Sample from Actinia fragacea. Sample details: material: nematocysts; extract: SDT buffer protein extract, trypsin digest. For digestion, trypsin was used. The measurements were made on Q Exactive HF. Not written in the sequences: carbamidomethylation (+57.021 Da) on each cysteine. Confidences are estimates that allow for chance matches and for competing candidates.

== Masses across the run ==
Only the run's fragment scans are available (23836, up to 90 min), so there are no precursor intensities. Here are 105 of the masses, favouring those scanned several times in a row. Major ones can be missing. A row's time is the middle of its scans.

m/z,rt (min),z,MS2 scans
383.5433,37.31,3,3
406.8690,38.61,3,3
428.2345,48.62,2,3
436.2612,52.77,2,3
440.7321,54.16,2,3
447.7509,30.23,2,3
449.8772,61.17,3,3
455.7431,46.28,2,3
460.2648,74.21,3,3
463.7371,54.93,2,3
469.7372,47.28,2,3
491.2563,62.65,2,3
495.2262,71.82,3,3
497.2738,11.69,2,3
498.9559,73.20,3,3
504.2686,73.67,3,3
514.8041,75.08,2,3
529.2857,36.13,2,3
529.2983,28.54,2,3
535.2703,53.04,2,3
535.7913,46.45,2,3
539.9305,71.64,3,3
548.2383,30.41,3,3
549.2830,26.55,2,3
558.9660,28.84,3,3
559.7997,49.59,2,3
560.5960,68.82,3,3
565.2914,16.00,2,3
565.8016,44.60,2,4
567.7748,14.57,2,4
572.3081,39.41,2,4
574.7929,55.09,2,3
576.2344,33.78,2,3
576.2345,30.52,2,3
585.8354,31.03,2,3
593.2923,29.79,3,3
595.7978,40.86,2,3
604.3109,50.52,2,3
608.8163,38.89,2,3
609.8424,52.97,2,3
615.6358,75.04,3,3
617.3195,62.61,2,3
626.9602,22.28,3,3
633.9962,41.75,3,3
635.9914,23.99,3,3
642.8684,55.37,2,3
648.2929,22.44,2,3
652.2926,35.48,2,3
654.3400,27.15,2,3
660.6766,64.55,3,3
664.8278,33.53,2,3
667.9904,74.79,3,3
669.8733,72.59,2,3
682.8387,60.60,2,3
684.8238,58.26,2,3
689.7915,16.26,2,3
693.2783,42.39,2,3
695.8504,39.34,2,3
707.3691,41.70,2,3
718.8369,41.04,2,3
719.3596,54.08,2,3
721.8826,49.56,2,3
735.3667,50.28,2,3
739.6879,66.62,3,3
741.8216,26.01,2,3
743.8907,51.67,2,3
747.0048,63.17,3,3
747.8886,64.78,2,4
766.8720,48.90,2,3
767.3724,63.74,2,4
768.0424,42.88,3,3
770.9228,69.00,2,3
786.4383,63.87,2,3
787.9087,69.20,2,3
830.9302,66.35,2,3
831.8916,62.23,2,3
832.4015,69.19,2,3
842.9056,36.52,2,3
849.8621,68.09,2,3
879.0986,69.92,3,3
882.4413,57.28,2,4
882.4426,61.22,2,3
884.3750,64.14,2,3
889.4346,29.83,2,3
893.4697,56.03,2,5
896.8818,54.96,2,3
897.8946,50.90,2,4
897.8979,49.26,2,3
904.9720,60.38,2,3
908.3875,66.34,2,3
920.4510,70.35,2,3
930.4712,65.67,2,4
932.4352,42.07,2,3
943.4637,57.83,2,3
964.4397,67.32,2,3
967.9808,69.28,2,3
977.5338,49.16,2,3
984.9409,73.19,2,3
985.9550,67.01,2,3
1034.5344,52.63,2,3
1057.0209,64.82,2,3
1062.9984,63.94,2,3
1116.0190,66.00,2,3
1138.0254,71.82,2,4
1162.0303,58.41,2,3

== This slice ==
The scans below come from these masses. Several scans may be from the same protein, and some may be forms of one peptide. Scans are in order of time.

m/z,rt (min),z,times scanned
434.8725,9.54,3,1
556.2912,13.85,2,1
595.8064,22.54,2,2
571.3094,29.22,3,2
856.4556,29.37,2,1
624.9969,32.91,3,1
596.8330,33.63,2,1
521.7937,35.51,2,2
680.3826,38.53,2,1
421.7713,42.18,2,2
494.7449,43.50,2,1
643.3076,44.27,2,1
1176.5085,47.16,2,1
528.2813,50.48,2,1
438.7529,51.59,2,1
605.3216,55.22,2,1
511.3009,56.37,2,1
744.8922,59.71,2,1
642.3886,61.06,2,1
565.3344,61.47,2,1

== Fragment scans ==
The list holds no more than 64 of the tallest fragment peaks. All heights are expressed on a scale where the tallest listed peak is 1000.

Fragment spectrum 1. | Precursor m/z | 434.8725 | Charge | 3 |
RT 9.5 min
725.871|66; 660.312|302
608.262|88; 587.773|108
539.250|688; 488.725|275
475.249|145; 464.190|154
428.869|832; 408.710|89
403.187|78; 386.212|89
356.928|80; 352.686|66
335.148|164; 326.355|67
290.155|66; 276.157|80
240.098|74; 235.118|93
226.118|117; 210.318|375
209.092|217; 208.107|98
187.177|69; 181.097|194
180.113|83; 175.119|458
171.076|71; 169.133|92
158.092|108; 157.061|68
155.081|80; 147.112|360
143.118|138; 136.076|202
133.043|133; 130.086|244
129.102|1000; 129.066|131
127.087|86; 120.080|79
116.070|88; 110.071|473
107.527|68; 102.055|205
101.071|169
Proposed peptide: QPTCRPVECR (near certain)
Protein: Sushi, von Willebrand factor type A, EGF and pentraxin domain-containing protein 1-like (LOC116287626, A0A6P8H3J4, Actinia tenebrosa)
Ions assigned:
mz,ion
428.869,parent-18^3
539.250,y8^2
175.119,y1
660.312,y5
488.725,y7^2
209.092,b2-17
102.055,immonium E
101.071,a1
335.148,y2
464.190,y3
133.043,immonium C(cam)
226.118,b2
158.092,y1-17
587.773,y9^2
208.107,b2-18
408.710,y6^2

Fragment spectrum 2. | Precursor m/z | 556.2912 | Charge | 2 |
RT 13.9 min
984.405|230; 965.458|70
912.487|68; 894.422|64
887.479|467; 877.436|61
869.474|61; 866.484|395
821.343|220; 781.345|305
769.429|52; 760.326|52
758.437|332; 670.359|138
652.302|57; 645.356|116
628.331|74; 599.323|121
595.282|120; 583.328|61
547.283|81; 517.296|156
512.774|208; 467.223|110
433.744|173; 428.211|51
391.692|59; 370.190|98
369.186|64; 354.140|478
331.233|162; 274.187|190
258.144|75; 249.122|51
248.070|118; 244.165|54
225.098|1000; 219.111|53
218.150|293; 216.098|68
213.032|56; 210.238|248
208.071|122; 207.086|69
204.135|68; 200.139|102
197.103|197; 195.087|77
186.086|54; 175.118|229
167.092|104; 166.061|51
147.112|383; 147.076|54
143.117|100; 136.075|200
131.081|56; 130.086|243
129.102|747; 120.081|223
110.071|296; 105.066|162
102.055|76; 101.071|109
Proposed peptide: SHEIQGEIAK (near certain)
Protein: Vacuolar protein sorting-associated protein 13A-like (LOC116294988, A0A6P8HSY8, Actinia tenebrosa)
Ions assigned:
mz,ion
225.098,b2
129.102,y1-18
354.140,b3
887.479,y8
147.112,y1
758.437,y7
781.345,b7
110.071,immonium H
218.150,y2
130.086,y1-17
512.774,y9^2
197.103,a2
331.233,y3
517.296,y5
595.282,b5
645.356,y6
467.223,b4
101.071,immonium Q
200.139,y2-18
547.283,parent-18^2
102.055,immonium E
628.331,y6-17
965.458,b9
207.086,b2-18
894.422,b8
869.474,y8-18
652.302,b6
186.086,internal-QG
428.211,internal-EIQG

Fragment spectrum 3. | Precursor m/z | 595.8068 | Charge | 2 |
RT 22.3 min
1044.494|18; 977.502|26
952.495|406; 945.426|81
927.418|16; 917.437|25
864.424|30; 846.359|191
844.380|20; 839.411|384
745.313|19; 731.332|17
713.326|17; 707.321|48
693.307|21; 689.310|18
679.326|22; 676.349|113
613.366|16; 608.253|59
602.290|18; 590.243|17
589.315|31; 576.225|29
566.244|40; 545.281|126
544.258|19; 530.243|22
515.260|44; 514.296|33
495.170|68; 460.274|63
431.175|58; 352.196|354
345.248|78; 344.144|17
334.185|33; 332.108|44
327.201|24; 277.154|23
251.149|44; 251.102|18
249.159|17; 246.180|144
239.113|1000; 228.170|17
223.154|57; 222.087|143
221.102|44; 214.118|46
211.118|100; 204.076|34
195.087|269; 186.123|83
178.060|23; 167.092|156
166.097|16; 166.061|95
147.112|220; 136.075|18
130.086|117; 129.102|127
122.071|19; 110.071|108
Proposed peptide: THIYSEDVVK (near certain)
Protein: Beta-hexosaminidase (LOC116287940, A0A6P8HD84, Actinia tenebrosa)
Ions assigned:
mz,ion
239.113,b2
952.495,y8
839.411,y7
352.196,b3
147.112,y1
846.359,b7
246.180,y2
129.102,y1-18
545.281,y9^2
130.086,y1-17
676.349,y6
110.071,immonium H
211.118,a2
945.426,b8
345.248,y3
495.170,internal-YSED
460.274,y4
431.175,internal-SEDV
223.154,internal-HI-28
332.108,internal-SED
251.149,internal-HI
515.260,b4
221.102,b2-18
334.185,b3-18
589.315,y5
917.437,a8
277.154,internal-IY
602.290,b5
251.102,internal-YS
1044.494,b9
136.075,immonium Y
249.159,internal-IY-28
731.332,b6
344.144,internal-EDV
228.170,y2-18
713.326,b6-18
927.418,b8-18

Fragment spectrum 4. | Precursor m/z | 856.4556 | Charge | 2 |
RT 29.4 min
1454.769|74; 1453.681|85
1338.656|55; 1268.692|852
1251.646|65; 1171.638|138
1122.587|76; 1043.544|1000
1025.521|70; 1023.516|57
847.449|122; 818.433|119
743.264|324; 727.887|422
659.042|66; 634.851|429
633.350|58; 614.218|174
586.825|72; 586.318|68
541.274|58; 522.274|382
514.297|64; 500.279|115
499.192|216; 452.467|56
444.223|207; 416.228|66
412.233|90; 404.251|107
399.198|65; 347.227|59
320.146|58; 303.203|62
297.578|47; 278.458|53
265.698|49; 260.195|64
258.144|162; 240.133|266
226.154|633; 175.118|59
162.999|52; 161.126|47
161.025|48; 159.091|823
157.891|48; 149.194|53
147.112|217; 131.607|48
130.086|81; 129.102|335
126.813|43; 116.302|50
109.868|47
Proposed peptide: GSIWPKPQGQTQTGVK (very likely)
Protein: Beta-hexosaminidase (LOC116287940, A0A6P8HD84, Actinia tenebrosa)
Ions assigned:
mz,ion
1043.544,y10
1268.692,y12
159.091,immonium W
226.154,internal-PK
634.851,y12^2
727.887,y13^2
522.274,y10^2
129.102,y1-18
240.133,b3-18
147.112,y1
444.223,b4
258.144,b3
1171.638,y11
847.449,parent-18^2
818.433,y8
404.251,y4
412.233,internal-WPK
130.086,y1-17
1454.769,y13
586.825,y11^2 iso1
586.318,y11^2
416.228,a4
514.297,y5-18
303.203,y3
633.350,y6
541.274,b5

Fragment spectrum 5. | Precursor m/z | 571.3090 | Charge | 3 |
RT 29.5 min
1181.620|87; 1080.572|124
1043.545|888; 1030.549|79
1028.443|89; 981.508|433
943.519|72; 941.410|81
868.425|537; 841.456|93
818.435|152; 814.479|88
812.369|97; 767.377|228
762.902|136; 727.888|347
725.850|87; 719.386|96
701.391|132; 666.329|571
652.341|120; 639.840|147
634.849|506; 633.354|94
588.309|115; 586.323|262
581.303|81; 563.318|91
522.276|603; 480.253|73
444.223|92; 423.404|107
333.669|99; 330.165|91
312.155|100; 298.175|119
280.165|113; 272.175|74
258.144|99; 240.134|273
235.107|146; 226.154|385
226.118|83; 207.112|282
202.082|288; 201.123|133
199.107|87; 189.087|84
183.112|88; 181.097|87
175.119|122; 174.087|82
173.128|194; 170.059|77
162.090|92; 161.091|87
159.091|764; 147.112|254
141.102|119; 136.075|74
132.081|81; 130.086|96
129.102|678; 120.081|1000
The same neutral mass as scan 4, in a different charge state and at about the same time. Recurring here: scan 4's y1, y6, y8, y10, y10^2, y11^2, y12^2 and y13^2.
Proposed peptide: GSIWPKPQGQTQTGVK (very likely)
Protein: Beta-hexosaminidase (LOC116287940, A0A6P8HD84, Actinia tenebrosa)
Ions assigned:
mz,ion
1043.545,y10
159.091,immonium W
129.102,y1-18
522.276,y10^2
634.849,y12^2
727.888,y13^2
240.134,b3-18
586.323,y11^2
147.112,y1
818.435,y8
652.341,b6-17
258.144,b3
130.086,y1-17
633.354,y6
444.223,b4

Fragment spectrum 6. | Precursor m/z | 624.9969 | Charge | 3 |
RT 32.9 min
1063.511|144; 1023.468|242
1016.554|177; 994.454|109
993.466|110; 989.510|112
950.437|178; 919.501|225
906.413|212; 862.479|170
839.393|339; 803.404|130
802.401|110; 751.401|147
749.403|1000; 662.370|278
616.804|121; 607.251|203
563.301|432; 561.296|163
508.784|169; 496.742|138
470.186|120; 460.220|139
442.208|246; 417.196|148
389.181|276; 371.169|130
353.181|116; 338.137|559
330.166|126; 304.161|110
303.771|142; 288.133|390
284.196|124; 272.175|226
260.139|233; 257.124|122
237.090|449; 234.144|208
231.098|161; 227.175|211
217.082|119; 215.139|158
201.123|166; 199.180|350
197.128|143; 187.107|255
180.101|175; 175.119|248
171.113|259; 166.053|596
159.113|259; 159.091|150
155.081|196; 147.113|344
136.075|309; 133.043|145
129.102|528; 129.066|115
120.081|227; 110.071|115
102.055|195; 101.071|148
Proposed peptide: QQIKDENPGISVTEVSK at M+1 (very likely)
Protein: FACT complex subunit SSRP1 (LOC116293980, A0A6P8HQF6, Actinia tenebrosa)
Ions assigned:
mz,ion
749.403,y7
129.102,y1-18
563.301,y5
147.113,y1
839.393,b7-17
662.370,y6
919.501,y9
234.144,y2
102.055,immonium E
1016.554,y10
862.479,y8
508.784,y10^2
101.071,a1
417.196,internal-SVTE
496.742,b9-18^2
330.166,internal-VTE
257.124,b2
353.181,b3-17
993.466,b9-17

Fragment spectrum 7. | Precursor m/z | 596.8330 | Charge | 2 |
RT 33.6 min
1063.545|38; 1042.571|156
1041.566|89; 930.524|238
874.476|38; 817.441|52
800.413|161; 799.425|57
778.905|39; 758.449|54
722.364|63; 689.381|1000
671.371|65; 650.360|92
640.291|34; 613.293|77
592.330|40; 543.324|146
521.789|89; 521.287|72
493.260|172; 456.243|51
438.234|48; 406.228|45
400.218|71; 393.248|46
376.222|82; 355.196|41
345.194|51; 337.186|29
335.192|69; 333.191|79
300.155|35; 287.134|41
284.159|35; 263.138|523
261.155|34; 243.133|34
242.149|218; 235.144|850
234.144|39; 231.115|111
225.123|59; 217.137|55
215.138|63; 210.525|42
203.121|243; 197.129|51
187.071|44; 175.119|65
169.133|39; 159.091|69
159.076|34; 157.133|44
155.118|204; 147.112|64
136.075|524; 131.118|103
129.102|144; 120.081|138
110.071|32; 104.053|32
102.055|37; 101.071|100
Proposed peptide: YVLQPVSATSK (near certain)
Protein: Vacuolar protein sorting-associated protein 13A-like (LOC116294988, A0A6P8HSY8, Actinia tenebrosa)
Ions assigned:
mz,ion
689.381,y7
235.144,a2
136.075,immonium Y
263.138,b2
930.524,y9
242.149,internal-LQ
493.260,y5
800.413,y8-17
129.102,y1-18
101.071,immonium Q
376.222,b3
400.218,y8-18^2
335.192,y3
671.371,y7-18
147.112,y1
799.425,y8-18
817.441,y8
345.194,y7^2
197.129,internal-PV
456.243,internal-PVSAT
406.228,y4
355.196,internal-PVSA
592.330,y6
169.133,internal-PV-28
234.144,y2
284.159,internal-PVS
159.076,internal-SA

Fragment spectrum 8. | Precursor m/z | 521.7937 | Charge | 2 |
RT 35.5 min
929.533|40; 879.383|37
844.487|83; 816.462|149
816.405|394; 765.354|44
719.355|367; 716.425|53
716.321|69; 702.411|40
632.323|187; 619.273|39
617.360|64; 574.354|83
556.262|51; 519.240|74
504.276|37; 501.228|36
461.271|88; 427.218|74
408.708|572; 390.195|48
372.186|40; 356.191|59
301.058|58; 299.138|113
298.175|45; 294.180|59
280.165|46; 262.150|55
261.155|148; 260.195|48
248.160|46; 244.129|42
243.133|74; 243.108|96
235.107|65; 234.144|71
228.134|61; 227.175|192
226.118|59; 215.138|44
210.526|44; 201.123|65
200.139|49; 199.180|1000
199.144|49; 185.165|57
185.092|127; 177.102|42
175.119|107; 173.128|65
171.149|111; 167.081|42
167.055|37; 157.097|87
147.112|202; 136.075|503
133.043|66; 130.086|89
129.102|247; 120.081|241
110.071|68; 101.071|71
Proposed peptide: LIPSLEENK (near certain)
Protein: Vacuolar protein sorting-associated protein 13A-like (LOC116294988, A0A6P8HSY8, Actinia tenebrosa)
Ions assigned:
mz,ion
199.180,a2
408.708,y7^2
816.405,y7
719.355,y6
129.102,y1-18
147.112,y1
227.175,b2
632.323,y5
261.155,y2
185.092,internal-PS
130.086,y1-17
157.097,internal-PS-28
243.133,internal-LE
519.240,y4
427.218,internal-PSLE
173.128,internal-SL-28
201.123,internal-SL
556.262,internal-PSLEE
390.195,y3
280.165,internal-IPS-18
298.175,internal-IPS
215.138,internal-LE-28
167.081,internal-PS-18
244.129,y2-17
372.186,y3-18
501.228,y4-18

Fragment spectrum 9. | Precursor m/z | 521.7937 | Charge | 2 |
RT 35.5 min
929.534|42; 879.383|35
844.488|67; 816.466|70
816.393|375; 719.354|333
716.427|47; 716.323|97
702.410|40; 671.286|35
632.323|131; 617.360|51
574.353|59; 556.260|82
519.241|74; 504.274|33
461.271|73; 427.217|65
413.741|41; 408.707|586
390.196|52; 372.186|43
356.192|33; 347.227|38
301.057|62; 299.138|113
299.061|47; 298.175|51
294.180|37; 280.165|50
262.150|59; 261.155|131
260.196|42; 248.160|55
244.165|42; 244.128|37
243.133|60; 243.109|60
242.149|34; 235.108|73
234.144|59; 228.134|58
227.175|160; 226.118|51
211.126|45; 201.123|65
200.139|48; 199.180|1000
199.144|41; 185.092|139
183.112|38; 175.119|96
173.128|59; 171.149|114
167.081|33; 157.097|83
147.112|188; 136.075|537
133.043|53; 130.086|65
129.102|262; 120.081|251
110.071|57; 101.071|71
Same precursor as scan 8 and at about the same time. Recurring here: scan 8's b2, y1, y2, y3, y4, y5, y6 and y7^2.
Proposed peptide: LIPSLEENK (near certain)
Protein: Vacuolar protein sorting-associated protein 13A-like (LOC116294988, A0A6P8HSY8, Actinia tenebrosa)
Ions assigned:
mz,ion
199.180,a2
408.707,y7^2
719.354,y6
129.102,y1-18
147.112,y1
227.175,b2
632.323,y5
261.155,y2
556.260,internal-PSLEE
519.241,y4
130.086,y1-17
427.217,internal-PSLE
390.196,y3
298.175,internal-IPS
280.165,internal-IPS-18
372.186,y3-18
244.128,y2-17
Likely interfering peptide: LINQINSLK, charge 2, m/z 521.82; its peaks: y2 260.196, y3 347.227, y4 461.271, y5 574.353, y6 702.410, y8 929.534

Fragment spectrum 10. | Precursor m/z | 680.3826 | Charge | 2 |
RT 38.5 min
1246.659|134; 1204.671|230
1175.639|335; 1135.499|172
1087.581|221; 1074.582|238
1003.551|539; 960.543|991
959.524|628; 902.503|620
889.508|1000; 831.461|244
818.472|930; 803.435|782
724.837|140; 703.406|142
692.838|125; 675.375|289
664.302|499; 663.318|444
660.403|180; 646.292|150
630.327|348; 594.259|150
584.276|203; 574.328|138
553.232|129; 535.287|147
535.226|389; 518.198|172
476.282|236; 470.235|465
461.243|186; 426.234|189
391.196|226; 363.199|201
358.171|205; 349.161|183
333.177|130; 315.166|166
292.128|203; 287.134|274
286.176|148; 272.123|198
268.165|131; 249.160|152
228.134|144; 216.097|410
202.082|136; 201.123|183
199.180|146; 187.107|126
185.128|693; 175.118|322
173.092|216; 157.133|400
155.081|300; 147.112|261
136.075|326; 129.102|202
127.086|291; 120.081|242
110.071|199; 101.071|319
Proposed peptide: LASQAAGTTLSAIR (near certain)
Protein: HECT-type E3 ubiquitin transferase (LOC116295572, A0A6P8HSC6, Actinia tenebrosa)
Ions assigned:
mz,ion
889.508,y9
960.543,y10
818.472,y8
185.128,b2
157.133,a2
1175.639,y12
175.118,y1
101.071,immonium Q
287.134,internal-ASQ
358.171,internal-ASQA
660.403,y6

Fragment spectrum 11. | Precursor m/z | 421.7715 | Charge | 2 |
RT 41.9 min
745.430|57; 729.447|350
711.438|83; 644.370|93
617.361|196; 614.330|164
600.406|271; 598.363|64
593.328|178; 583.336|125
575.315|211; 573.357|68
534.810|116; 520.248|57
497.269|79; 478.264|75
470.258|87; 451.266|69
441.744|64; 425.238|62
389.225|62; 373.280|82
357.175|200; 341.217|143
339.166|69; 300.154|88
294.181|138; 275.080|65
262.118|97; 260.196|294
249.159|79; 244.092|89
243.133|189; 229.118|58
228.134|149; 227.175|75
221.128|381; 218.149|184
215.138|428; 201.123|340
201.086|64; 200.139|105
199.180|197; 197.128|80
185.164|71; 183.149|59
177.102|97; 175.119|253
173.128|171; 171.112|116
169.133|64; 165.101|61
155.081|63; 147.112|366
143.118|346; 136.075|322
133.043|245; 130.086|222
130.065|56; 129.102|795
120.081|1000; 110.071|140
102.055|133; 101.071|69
Proposed peptide: LENLILK (near certain)
Protein: Vacuolar protein sorting-associated protein 13A-like (LOC116294988, A0A6P8HSY8, Actinia tenebrosa)
Ions assigned:
mz,ion
129.102,y1-18
215.138,a2
147.112,y1
729.447,y6
260.196,y2
600.406,y5
130.086,y1-17
357.175,b3
243.133,b2
341.217,internal-NLI
102.055,immonium E
470.258,b4
711.438,y6-18
373.280,y3
339.166,b3-18

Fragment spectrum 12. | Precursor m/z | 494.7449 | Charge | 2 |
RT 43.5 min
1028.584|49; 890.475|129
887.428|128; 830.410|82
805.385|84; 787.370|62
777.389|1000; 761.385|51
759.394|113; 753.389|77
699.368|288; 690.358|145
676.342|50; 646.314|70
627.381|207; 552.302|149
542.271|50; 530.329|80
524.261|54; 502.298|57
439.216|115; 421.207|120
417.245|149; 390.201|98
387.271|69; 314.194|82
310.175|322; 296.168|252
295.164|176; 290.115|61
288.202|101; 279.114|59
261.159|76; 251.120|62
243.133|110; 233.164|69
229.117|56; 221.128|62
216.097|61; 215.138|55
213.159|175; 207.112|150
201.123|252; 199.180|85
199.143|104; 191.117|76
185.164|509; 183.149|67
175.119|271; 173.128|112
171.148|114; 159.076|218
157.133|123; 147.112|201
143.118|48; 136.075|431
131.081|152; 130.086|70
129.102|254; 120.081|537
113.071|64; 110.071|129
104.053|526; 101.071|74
Proposed peptide: TGMFIEYK (near certain)
Protein: Vacuolar protein sorting-associated protein 13A-like (LOC116294988, A0A6P8HSY8, Actinia tenebrosa)
Ions assigned:
mz,ion
120.081,immonium F
104.053,immonium M
136.075,immonium Y
310.175,y2
699.368,y5
129.102,y1-18
159.076,b2
147.112,y1
131.081,a2
552.302,y4
887.428,y7
421.207,y3-18
439.216,y3
390.201,internal-FIE
830.410,y6
130.086,y1-17
290.115,b3

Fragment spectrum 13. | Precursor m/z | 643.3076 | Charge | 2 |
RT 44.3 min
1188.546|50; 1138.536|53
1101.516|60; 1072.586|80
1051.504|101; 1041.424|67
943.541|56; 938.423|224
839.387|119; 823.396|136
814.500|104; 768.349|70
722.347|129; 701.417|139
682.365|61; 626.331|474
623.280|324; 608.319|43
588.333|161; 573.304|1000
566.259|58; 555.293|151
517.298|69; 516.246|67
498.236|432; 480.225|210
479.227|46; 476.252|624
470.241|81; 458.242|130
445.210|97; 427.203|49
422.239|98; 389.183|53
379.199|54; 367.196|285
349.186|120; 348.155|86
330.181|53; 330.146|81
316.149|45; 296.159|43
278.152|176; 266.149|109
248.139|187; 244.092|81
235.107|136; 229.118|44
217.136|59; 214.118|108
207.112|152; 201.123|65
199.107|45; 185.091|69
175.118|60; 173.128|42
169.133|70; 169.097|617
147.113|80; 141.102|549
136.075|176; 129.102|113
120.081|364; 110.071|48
Proposed peptide: FSLDTVGSGGSMK (near certain)
Protein: Vacuolar protein sorting-associated protein 13A-like (LOC116294988, A0A6P8HSY8, Actinia tenebrosa)
Ions assigned:
mz,ion
120.081,immonium F
623.280,y7
938.423,y10
278.152,y2
207.112,a2
235.107,b2
823.396,y9
722.347,y8
129.102,y1-18
1051.504,y11
445.210,b4-18
348.155,y3-17
147.113,y1
566.259,y6
330.181,b3-18
1138.536,y12
479.227,y5
316.149,internal-SLD

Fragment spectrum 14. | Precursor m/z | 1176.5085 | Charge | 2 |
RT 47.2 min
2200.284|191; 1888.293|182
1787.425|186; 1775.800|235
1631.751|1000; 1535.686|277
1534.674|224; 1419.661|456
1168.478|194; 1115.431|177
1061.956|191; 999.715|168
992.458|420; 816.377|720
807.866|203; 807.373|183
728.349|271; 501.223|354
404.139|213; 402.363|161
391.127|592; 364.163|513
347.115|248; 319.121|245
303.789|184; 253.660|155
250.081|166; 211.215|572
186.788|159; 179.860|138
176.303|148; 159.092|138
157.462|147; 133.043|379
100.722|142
Proposed peptide: not identified

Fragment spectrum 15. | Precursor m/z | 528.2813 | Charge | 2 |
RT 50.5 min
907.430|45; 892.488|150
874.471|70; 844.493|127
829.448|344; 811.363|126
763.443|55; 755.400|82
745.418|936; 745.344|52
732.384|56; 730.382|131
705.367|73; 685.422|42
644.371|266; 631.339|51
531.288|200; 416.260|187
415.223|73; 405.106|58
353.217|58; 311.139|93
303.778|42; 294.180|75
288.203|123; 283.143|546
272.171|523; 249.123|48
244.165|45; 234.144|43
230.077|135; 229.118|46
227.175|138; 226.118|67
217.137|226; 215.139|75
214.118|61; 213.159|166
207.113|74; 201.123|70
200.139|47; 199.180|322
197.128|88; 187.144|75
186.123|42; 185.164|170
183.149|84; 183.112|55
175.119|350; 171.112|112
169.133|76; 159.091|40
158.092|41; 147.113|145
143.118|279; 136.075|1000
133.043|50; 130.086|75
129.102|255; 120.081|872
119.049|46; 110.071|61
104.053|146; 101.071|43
Proposed peptide: YFTIDQIR (near certain)
Protein: Sushi, von Willebrand factor type A, EGF and pentraxin domain-containing protein 1-like (LOC116287626, A0A6P8H3J4, Actinia tenebrosa)
Ions assigned:
mz,ion
136.075,immonium Y
745.418,y6
120.081,immonium F
283.143,a2
175.119,y1
644.371,y5
531.288,y4
416.260,y3
892.488,y7
288.203,y2
311.139,b2
197.128,internal-TI-18
187.144,internal-TI-28
215.139,internal-TI
874.471,y7-18
201.123,internal-ID-28
249.123,internal-FT
229.118,internal-ID
101.071,immonium Q
158.092,y1-17

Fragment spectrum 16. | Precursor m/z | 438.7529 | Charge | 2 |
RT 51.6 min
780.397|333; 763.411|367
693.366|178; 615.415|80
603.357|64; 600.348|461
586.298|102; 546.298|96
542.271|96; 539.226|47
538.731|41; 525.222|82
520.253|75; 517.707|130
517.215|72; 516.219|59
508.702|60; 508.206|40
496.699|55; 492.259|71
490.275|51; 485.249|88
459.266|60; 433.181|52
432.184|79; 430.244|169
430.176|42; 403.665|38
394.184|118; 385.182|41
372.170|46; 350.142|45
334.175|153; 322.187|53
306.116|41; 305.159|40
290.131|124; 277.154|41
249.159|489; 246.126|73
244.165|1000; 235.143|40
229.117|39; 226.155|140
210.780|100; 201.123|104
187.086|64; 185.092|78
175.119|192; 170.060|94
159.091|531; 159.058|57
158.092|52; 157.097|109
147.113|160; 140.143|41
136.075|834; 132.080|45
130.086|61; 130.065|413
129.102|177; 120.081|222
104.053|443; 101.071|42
Proposed peptide: IYGLWPK (near certain)
Protein: Vacuolar protein sorting-associated protein 13A-like (LOC116294988, A0A6P8HSY8, Actinia tenebrosa)
Ions assigned:
mz,ion
244.165,y2
136.075,immonium Y
159.091,immonium W
249.159,a2
600.348,y5
763.411,y6
129.102,y1-18
430.244,y3
147.113,y1
334.175,b3
226.155,y2-18
520.253,internal-YGLW
130.086,y1-17
277.154,b2

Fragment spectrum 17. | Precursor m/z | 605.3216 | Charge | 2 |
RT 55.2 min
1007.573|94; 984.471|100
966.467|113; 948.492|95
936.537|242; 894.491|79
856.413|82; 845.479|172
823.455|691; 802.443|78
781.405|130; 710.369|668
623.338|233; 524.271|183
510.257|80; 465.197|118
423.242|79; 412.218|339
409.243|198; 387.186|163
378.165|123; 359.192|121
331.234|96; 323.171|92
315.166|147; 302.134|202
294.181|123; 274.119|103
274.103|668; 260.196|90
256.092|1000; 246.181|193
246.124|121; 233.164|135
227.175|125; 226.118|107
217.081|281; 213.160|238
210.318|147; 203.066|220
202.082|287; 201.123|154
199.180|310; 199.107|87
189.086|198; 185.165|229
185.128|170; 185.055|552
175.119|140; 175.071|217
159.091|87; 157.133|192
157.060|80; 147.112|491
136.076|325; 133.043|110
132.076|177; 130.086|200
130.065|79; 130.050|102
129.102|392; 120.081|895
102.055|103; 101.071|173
Proposed peptide: DSALLSVDYVK (near certain)
Protein: Vacuolar protein sorting-associated protein 13A-like (LOC116294988, A0A6P8HSY8, Actinia tenebrosa)
Ions assigned:
mz,ion
256.092,b3-18
823.455,y7
274.103,b3
710.369,y6
185.055,b2-18
147.112,y1
129.102,y1-18
136.076,immonium Y
199.180,internal-LL-28
936.537,y8
623.338,y5
203.066,b2
175.071,a2
302.134,internal-SVD
130.086,y1-17
409.243,y3
246.181,y2
157.133,internal-AL-28
524.271,y4
185.128,internal-AL
387.186,b4
201.123,internal-LS
227.175,internal-LL
378.165,internal-VDY
359.192,a4
465.197,internal-SVDY
1007.573,y9

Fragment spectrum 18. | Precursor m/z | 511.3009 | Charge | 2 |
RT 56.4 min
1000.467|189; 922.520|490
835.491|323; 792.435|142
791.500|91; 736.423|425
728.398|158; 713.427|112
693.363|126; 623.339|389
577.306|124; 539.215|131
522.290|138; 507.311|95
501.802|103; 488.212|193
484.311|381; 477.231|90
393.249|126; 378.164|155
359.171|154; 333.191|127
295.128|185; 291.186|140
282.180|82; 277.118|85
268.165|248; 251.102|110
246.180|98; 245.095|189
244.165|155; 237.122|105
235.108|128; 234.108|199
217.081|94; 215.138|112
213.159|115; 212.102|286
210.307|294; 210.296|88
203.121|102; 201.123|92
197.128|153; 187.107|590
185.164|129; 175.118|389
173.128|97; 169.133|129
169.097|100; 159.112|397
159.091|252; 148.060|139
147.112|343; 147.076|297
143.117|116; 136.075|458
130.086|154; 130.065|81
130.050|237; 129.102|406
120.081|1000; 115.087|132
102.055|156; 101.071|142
Proposed peptide: VSVLTEFVK (near certain)
Protein: Tether containing UBX domain for GLUT4-like (LOC116299499, A0A6P8IA33, Actinia tenebrosa)
Ions assigned:
mz,ion
120.081,immonium F
187.107,b2
922.520,y8
736.423,y6
129.102,y1-18
159.112,a2
623.339,y5
147.112,y1
835.491,y7
268.165,b3-18
102.055,immonium E
378.164,internal-TEF
130.086,y1-17
522.290,y4
393.249,y3
169.097,b2-18
246.180,y2
477.231,internal-TEFV

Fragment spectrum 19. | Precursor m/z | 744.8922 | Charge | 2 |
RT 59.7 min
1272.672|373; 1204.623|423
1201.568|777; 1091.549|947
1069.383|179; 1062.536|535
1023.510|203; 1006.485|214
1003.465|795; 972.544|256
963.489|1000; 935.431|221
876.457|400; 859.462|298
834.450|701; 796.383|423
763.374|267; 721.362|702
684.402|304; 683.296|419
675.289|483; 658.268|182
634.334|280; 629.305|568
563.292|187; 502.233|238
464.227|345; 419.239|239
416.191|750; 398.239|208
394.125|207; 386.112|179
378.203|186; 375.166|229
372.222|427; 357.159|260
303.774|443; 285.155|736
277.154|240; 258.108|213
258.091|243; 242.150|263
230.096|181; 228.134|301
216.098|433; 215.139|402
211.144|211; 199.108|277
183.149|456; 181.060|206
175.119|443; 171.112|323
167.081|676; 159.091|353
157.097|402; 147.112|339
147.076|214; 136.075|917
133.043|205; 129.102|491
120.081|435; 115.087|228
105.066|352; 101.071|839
Proposed peptide: GVQLQELSAVAMSR (near certain)
Protein: Vacuolar protein sorting-associated protein 13A-like (LOC116294988, A0A6P8HSY8, Actinia tenebrosa)
Ions assigned:
mz,ion
963.489,y9
1091.549,y10
101.071,immonium Q
285.155,b3
721.362,y7
834.450,y8
129.102,a2
175.119,y1
1204.623,y11
157.097,b2
464.227,y4
634.334,y6
242.150,internal-AVA
398.239,b4
563.292,y5

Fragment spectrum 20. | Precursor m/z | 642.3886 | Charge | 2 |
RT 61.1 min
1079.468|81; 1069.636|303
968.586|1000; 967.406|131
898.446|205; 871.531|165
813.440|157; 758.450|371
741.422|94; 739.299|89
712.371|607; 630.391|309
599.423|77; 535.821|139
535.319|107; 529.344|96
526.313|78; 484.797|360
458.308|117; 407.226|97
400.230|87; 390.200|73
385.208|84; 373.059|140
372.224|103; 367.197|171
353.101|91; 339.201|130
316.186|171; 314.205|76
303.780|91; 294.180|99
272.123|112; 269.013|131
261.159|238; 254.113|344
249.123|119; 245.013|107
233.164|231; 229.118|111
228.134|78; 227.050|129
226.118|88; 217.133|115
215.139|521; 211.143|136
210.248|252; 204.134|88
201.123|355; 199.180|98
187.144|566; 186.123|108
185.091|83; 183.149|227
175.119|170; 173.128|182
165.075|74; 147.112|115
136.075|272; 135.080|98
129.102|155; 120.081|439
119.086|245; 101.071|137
Proposed peptide: TLTPLQTAGLLR (near certain)
Protein: Vacuolar protein sorting-associated protein 33A-like (LOC116294063, A0A6P8HQR9, Actinia tenebrosa)
Ions assigned:
mz,ion
968.586,y9
187.144,a2
215.139,b2
758.450,y7
484.797,y9^2
630.391,y6
1069.636,y10
316.186,b3
175.119,y1
871.531,y8
535.821,y10^2 iso1
101.071,immonium Q
339.201,internal-PLQ
458.308,y4
535.319,y10^2
529.344,y5
741.422,y7-17

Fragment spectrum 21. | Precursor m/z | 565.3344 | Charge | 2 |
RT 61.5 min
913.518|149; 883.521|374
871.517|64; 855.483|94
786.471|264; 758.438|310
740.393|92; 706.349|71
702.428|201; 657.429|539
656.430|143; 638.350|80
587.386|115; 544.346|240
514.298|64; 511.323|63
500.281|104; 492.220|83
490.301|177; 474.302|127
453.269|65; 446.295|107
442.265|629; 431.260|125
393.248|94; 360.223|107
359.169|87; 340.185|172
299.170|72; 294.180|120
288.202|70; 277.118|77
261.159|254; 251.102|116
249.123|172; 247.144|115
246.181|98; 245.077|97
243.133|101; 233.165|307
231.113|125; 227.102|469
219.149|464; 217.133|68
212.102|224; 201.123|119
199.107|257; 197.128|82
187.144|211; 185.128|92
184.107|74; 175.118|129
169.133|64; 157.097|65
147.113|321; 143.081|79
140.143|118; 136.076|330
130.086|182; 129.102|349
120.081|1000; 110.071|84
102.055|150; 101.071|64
Proposed peptide: VFPEILANVK (near certain)
Protein: Vacuolar protein sorting-associated protein 13A-like (LOC116294988, A0A6P8HSY8, Actinia tenebrosa)
Ions assigned:
mz,ion
120.081,immonium F
442.265,y8^2
657.429,y6
219.149,a2
883.521,y8
129.102,y1-18
147.113,y1
786.471,y7
544.346,y5
130.086,y1-17
340.185,internal-PEI
102.055,immonium E
431.260,y4
247.144,b2
360.223,y3
246.181,y2
638.350,internal-PEILAN
299.170,internal-LAN
453.269,internal-PEIL

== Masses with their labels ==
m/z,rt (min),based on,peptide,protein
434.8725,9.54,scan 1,QPTCRPVECR,"Sushi, von Willebrand factor type A, EGF and pentraxin domain-containing protein 1-like (A0A6P8H3J4)"
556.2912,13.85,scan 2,SHEIQGEIAK,Vacuolar protein sorting-associated protein 13A-like (A0A6P8HSY8)
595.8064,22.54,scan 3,THIYSEDVVK,Beta-hexosaminidase (A0A6P8HD84)
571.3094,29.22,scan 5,GSIWPKPQGQTQTGVK,Beta-hexosaminidase (A0A6P8HD84)
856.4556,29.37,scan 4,GSIWPKPQGQTQTGVK,Beta-hexosaminidase (A0A6P8HD84)
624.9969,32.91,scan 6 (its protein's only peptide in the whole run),QQIKDENPGISVTEVSK at M+1,FACT complex subunit SSRP1 (A0A6P8HQF6) (rests on one peptide)
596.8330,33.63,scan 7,YVLQPVSATSK,Vacuolar protein sorting-associated protein 13A-like (A0A6P8HSY8)
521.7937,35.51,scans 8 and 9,LIPSLEENK,Vacuolar protein sorting-associated protein 13A-like (A0A6P8HSY8)
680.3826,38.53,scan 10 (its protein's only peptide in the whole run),LASQAAGTTLSAIR,HECT-type E3 ubiquitin transferase (A0A6P8HSC6) (rests on one peptide)
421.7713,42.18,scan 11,LENLILK,Vacuolar protein sorting-associated protein 13A-like (A0A6P8HSY8)
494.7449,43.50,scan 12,TGMFIEYK,Vacuolar protein sorting-associated protein 13A-like (A0A6P8HSY8)
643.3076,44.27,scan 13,FSLDTVGSGGSMK,Vacuolar protein sorting-associated protein 13A-like (A0A6P8HSY8)
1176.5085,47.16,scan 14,unknown,-
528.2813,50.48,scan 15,YFTIDQIR,"Sushi, von Willebrand factor type A, EGF and pentraxin domain-containing protein 1-like (A0A6P8H3J4)"
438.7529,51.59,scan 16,IYGLWPK,Vacuolar protein sorting-associated protein 13A-like (A0A6P8HSY8)
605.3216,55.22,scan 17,DSALLSVDYVK,Vacuolar protein sorting-associated protein 13A-like (A0A6P8HSY8)
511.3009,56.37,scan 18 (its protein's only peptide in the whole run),VSVLTEFVK,Tether containing UBX domain for GLUT4-like (A0A6P8IA33) (rests on one peptide)
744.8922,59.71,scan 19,GVQLQELSAVAMSR,Vacuolar protein sorting-associated protein 13A-like (A0A6P8HSY8)
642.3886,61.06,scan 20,TLTPLQTAGLLR,Vacuolar protein sorting-associated protein 33A-like (A0A6P8HQR9)
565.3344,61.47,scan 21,VFPEILANVK,Vacuolar protein sorting-associated protein 13A-like (A0A6P8HSY8)

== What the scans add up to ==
- Scans 1 and 15: 2 peptides of Sushi, von Willebrand factor type A, EGF and pentraxin domain-containing protein 1-like (LOC116287626, A0A6P8H3J4, Actinia tenebrosa). These scans cover residues 539-548 and 1613-1620 of its 2737 residues.
- Scans 2, 7, 8, 9, 11, 12, 13, 16, 17, 19 and 21: 10 peptides of Vacuolar protein sorting-associated protein 13A-like (LOC116294988, A0A6P8HSY8, Actinia tenebrosa). These scans cover residues 38-44, 261-271, 627-640, 984-994, 1039-1047, 1054-1063, 1758-1764, 2049-2058, 2663-2670 and 2717-2729 of its 3641 residues.
- Scans 3, 4 and 5: 2 peptides of Beta-hexosaminidase (LOC116287940, A0A6P8HD84, Actinia tenebrosa). These scans cover residues 51-66 and 250-259 of its 547 residues.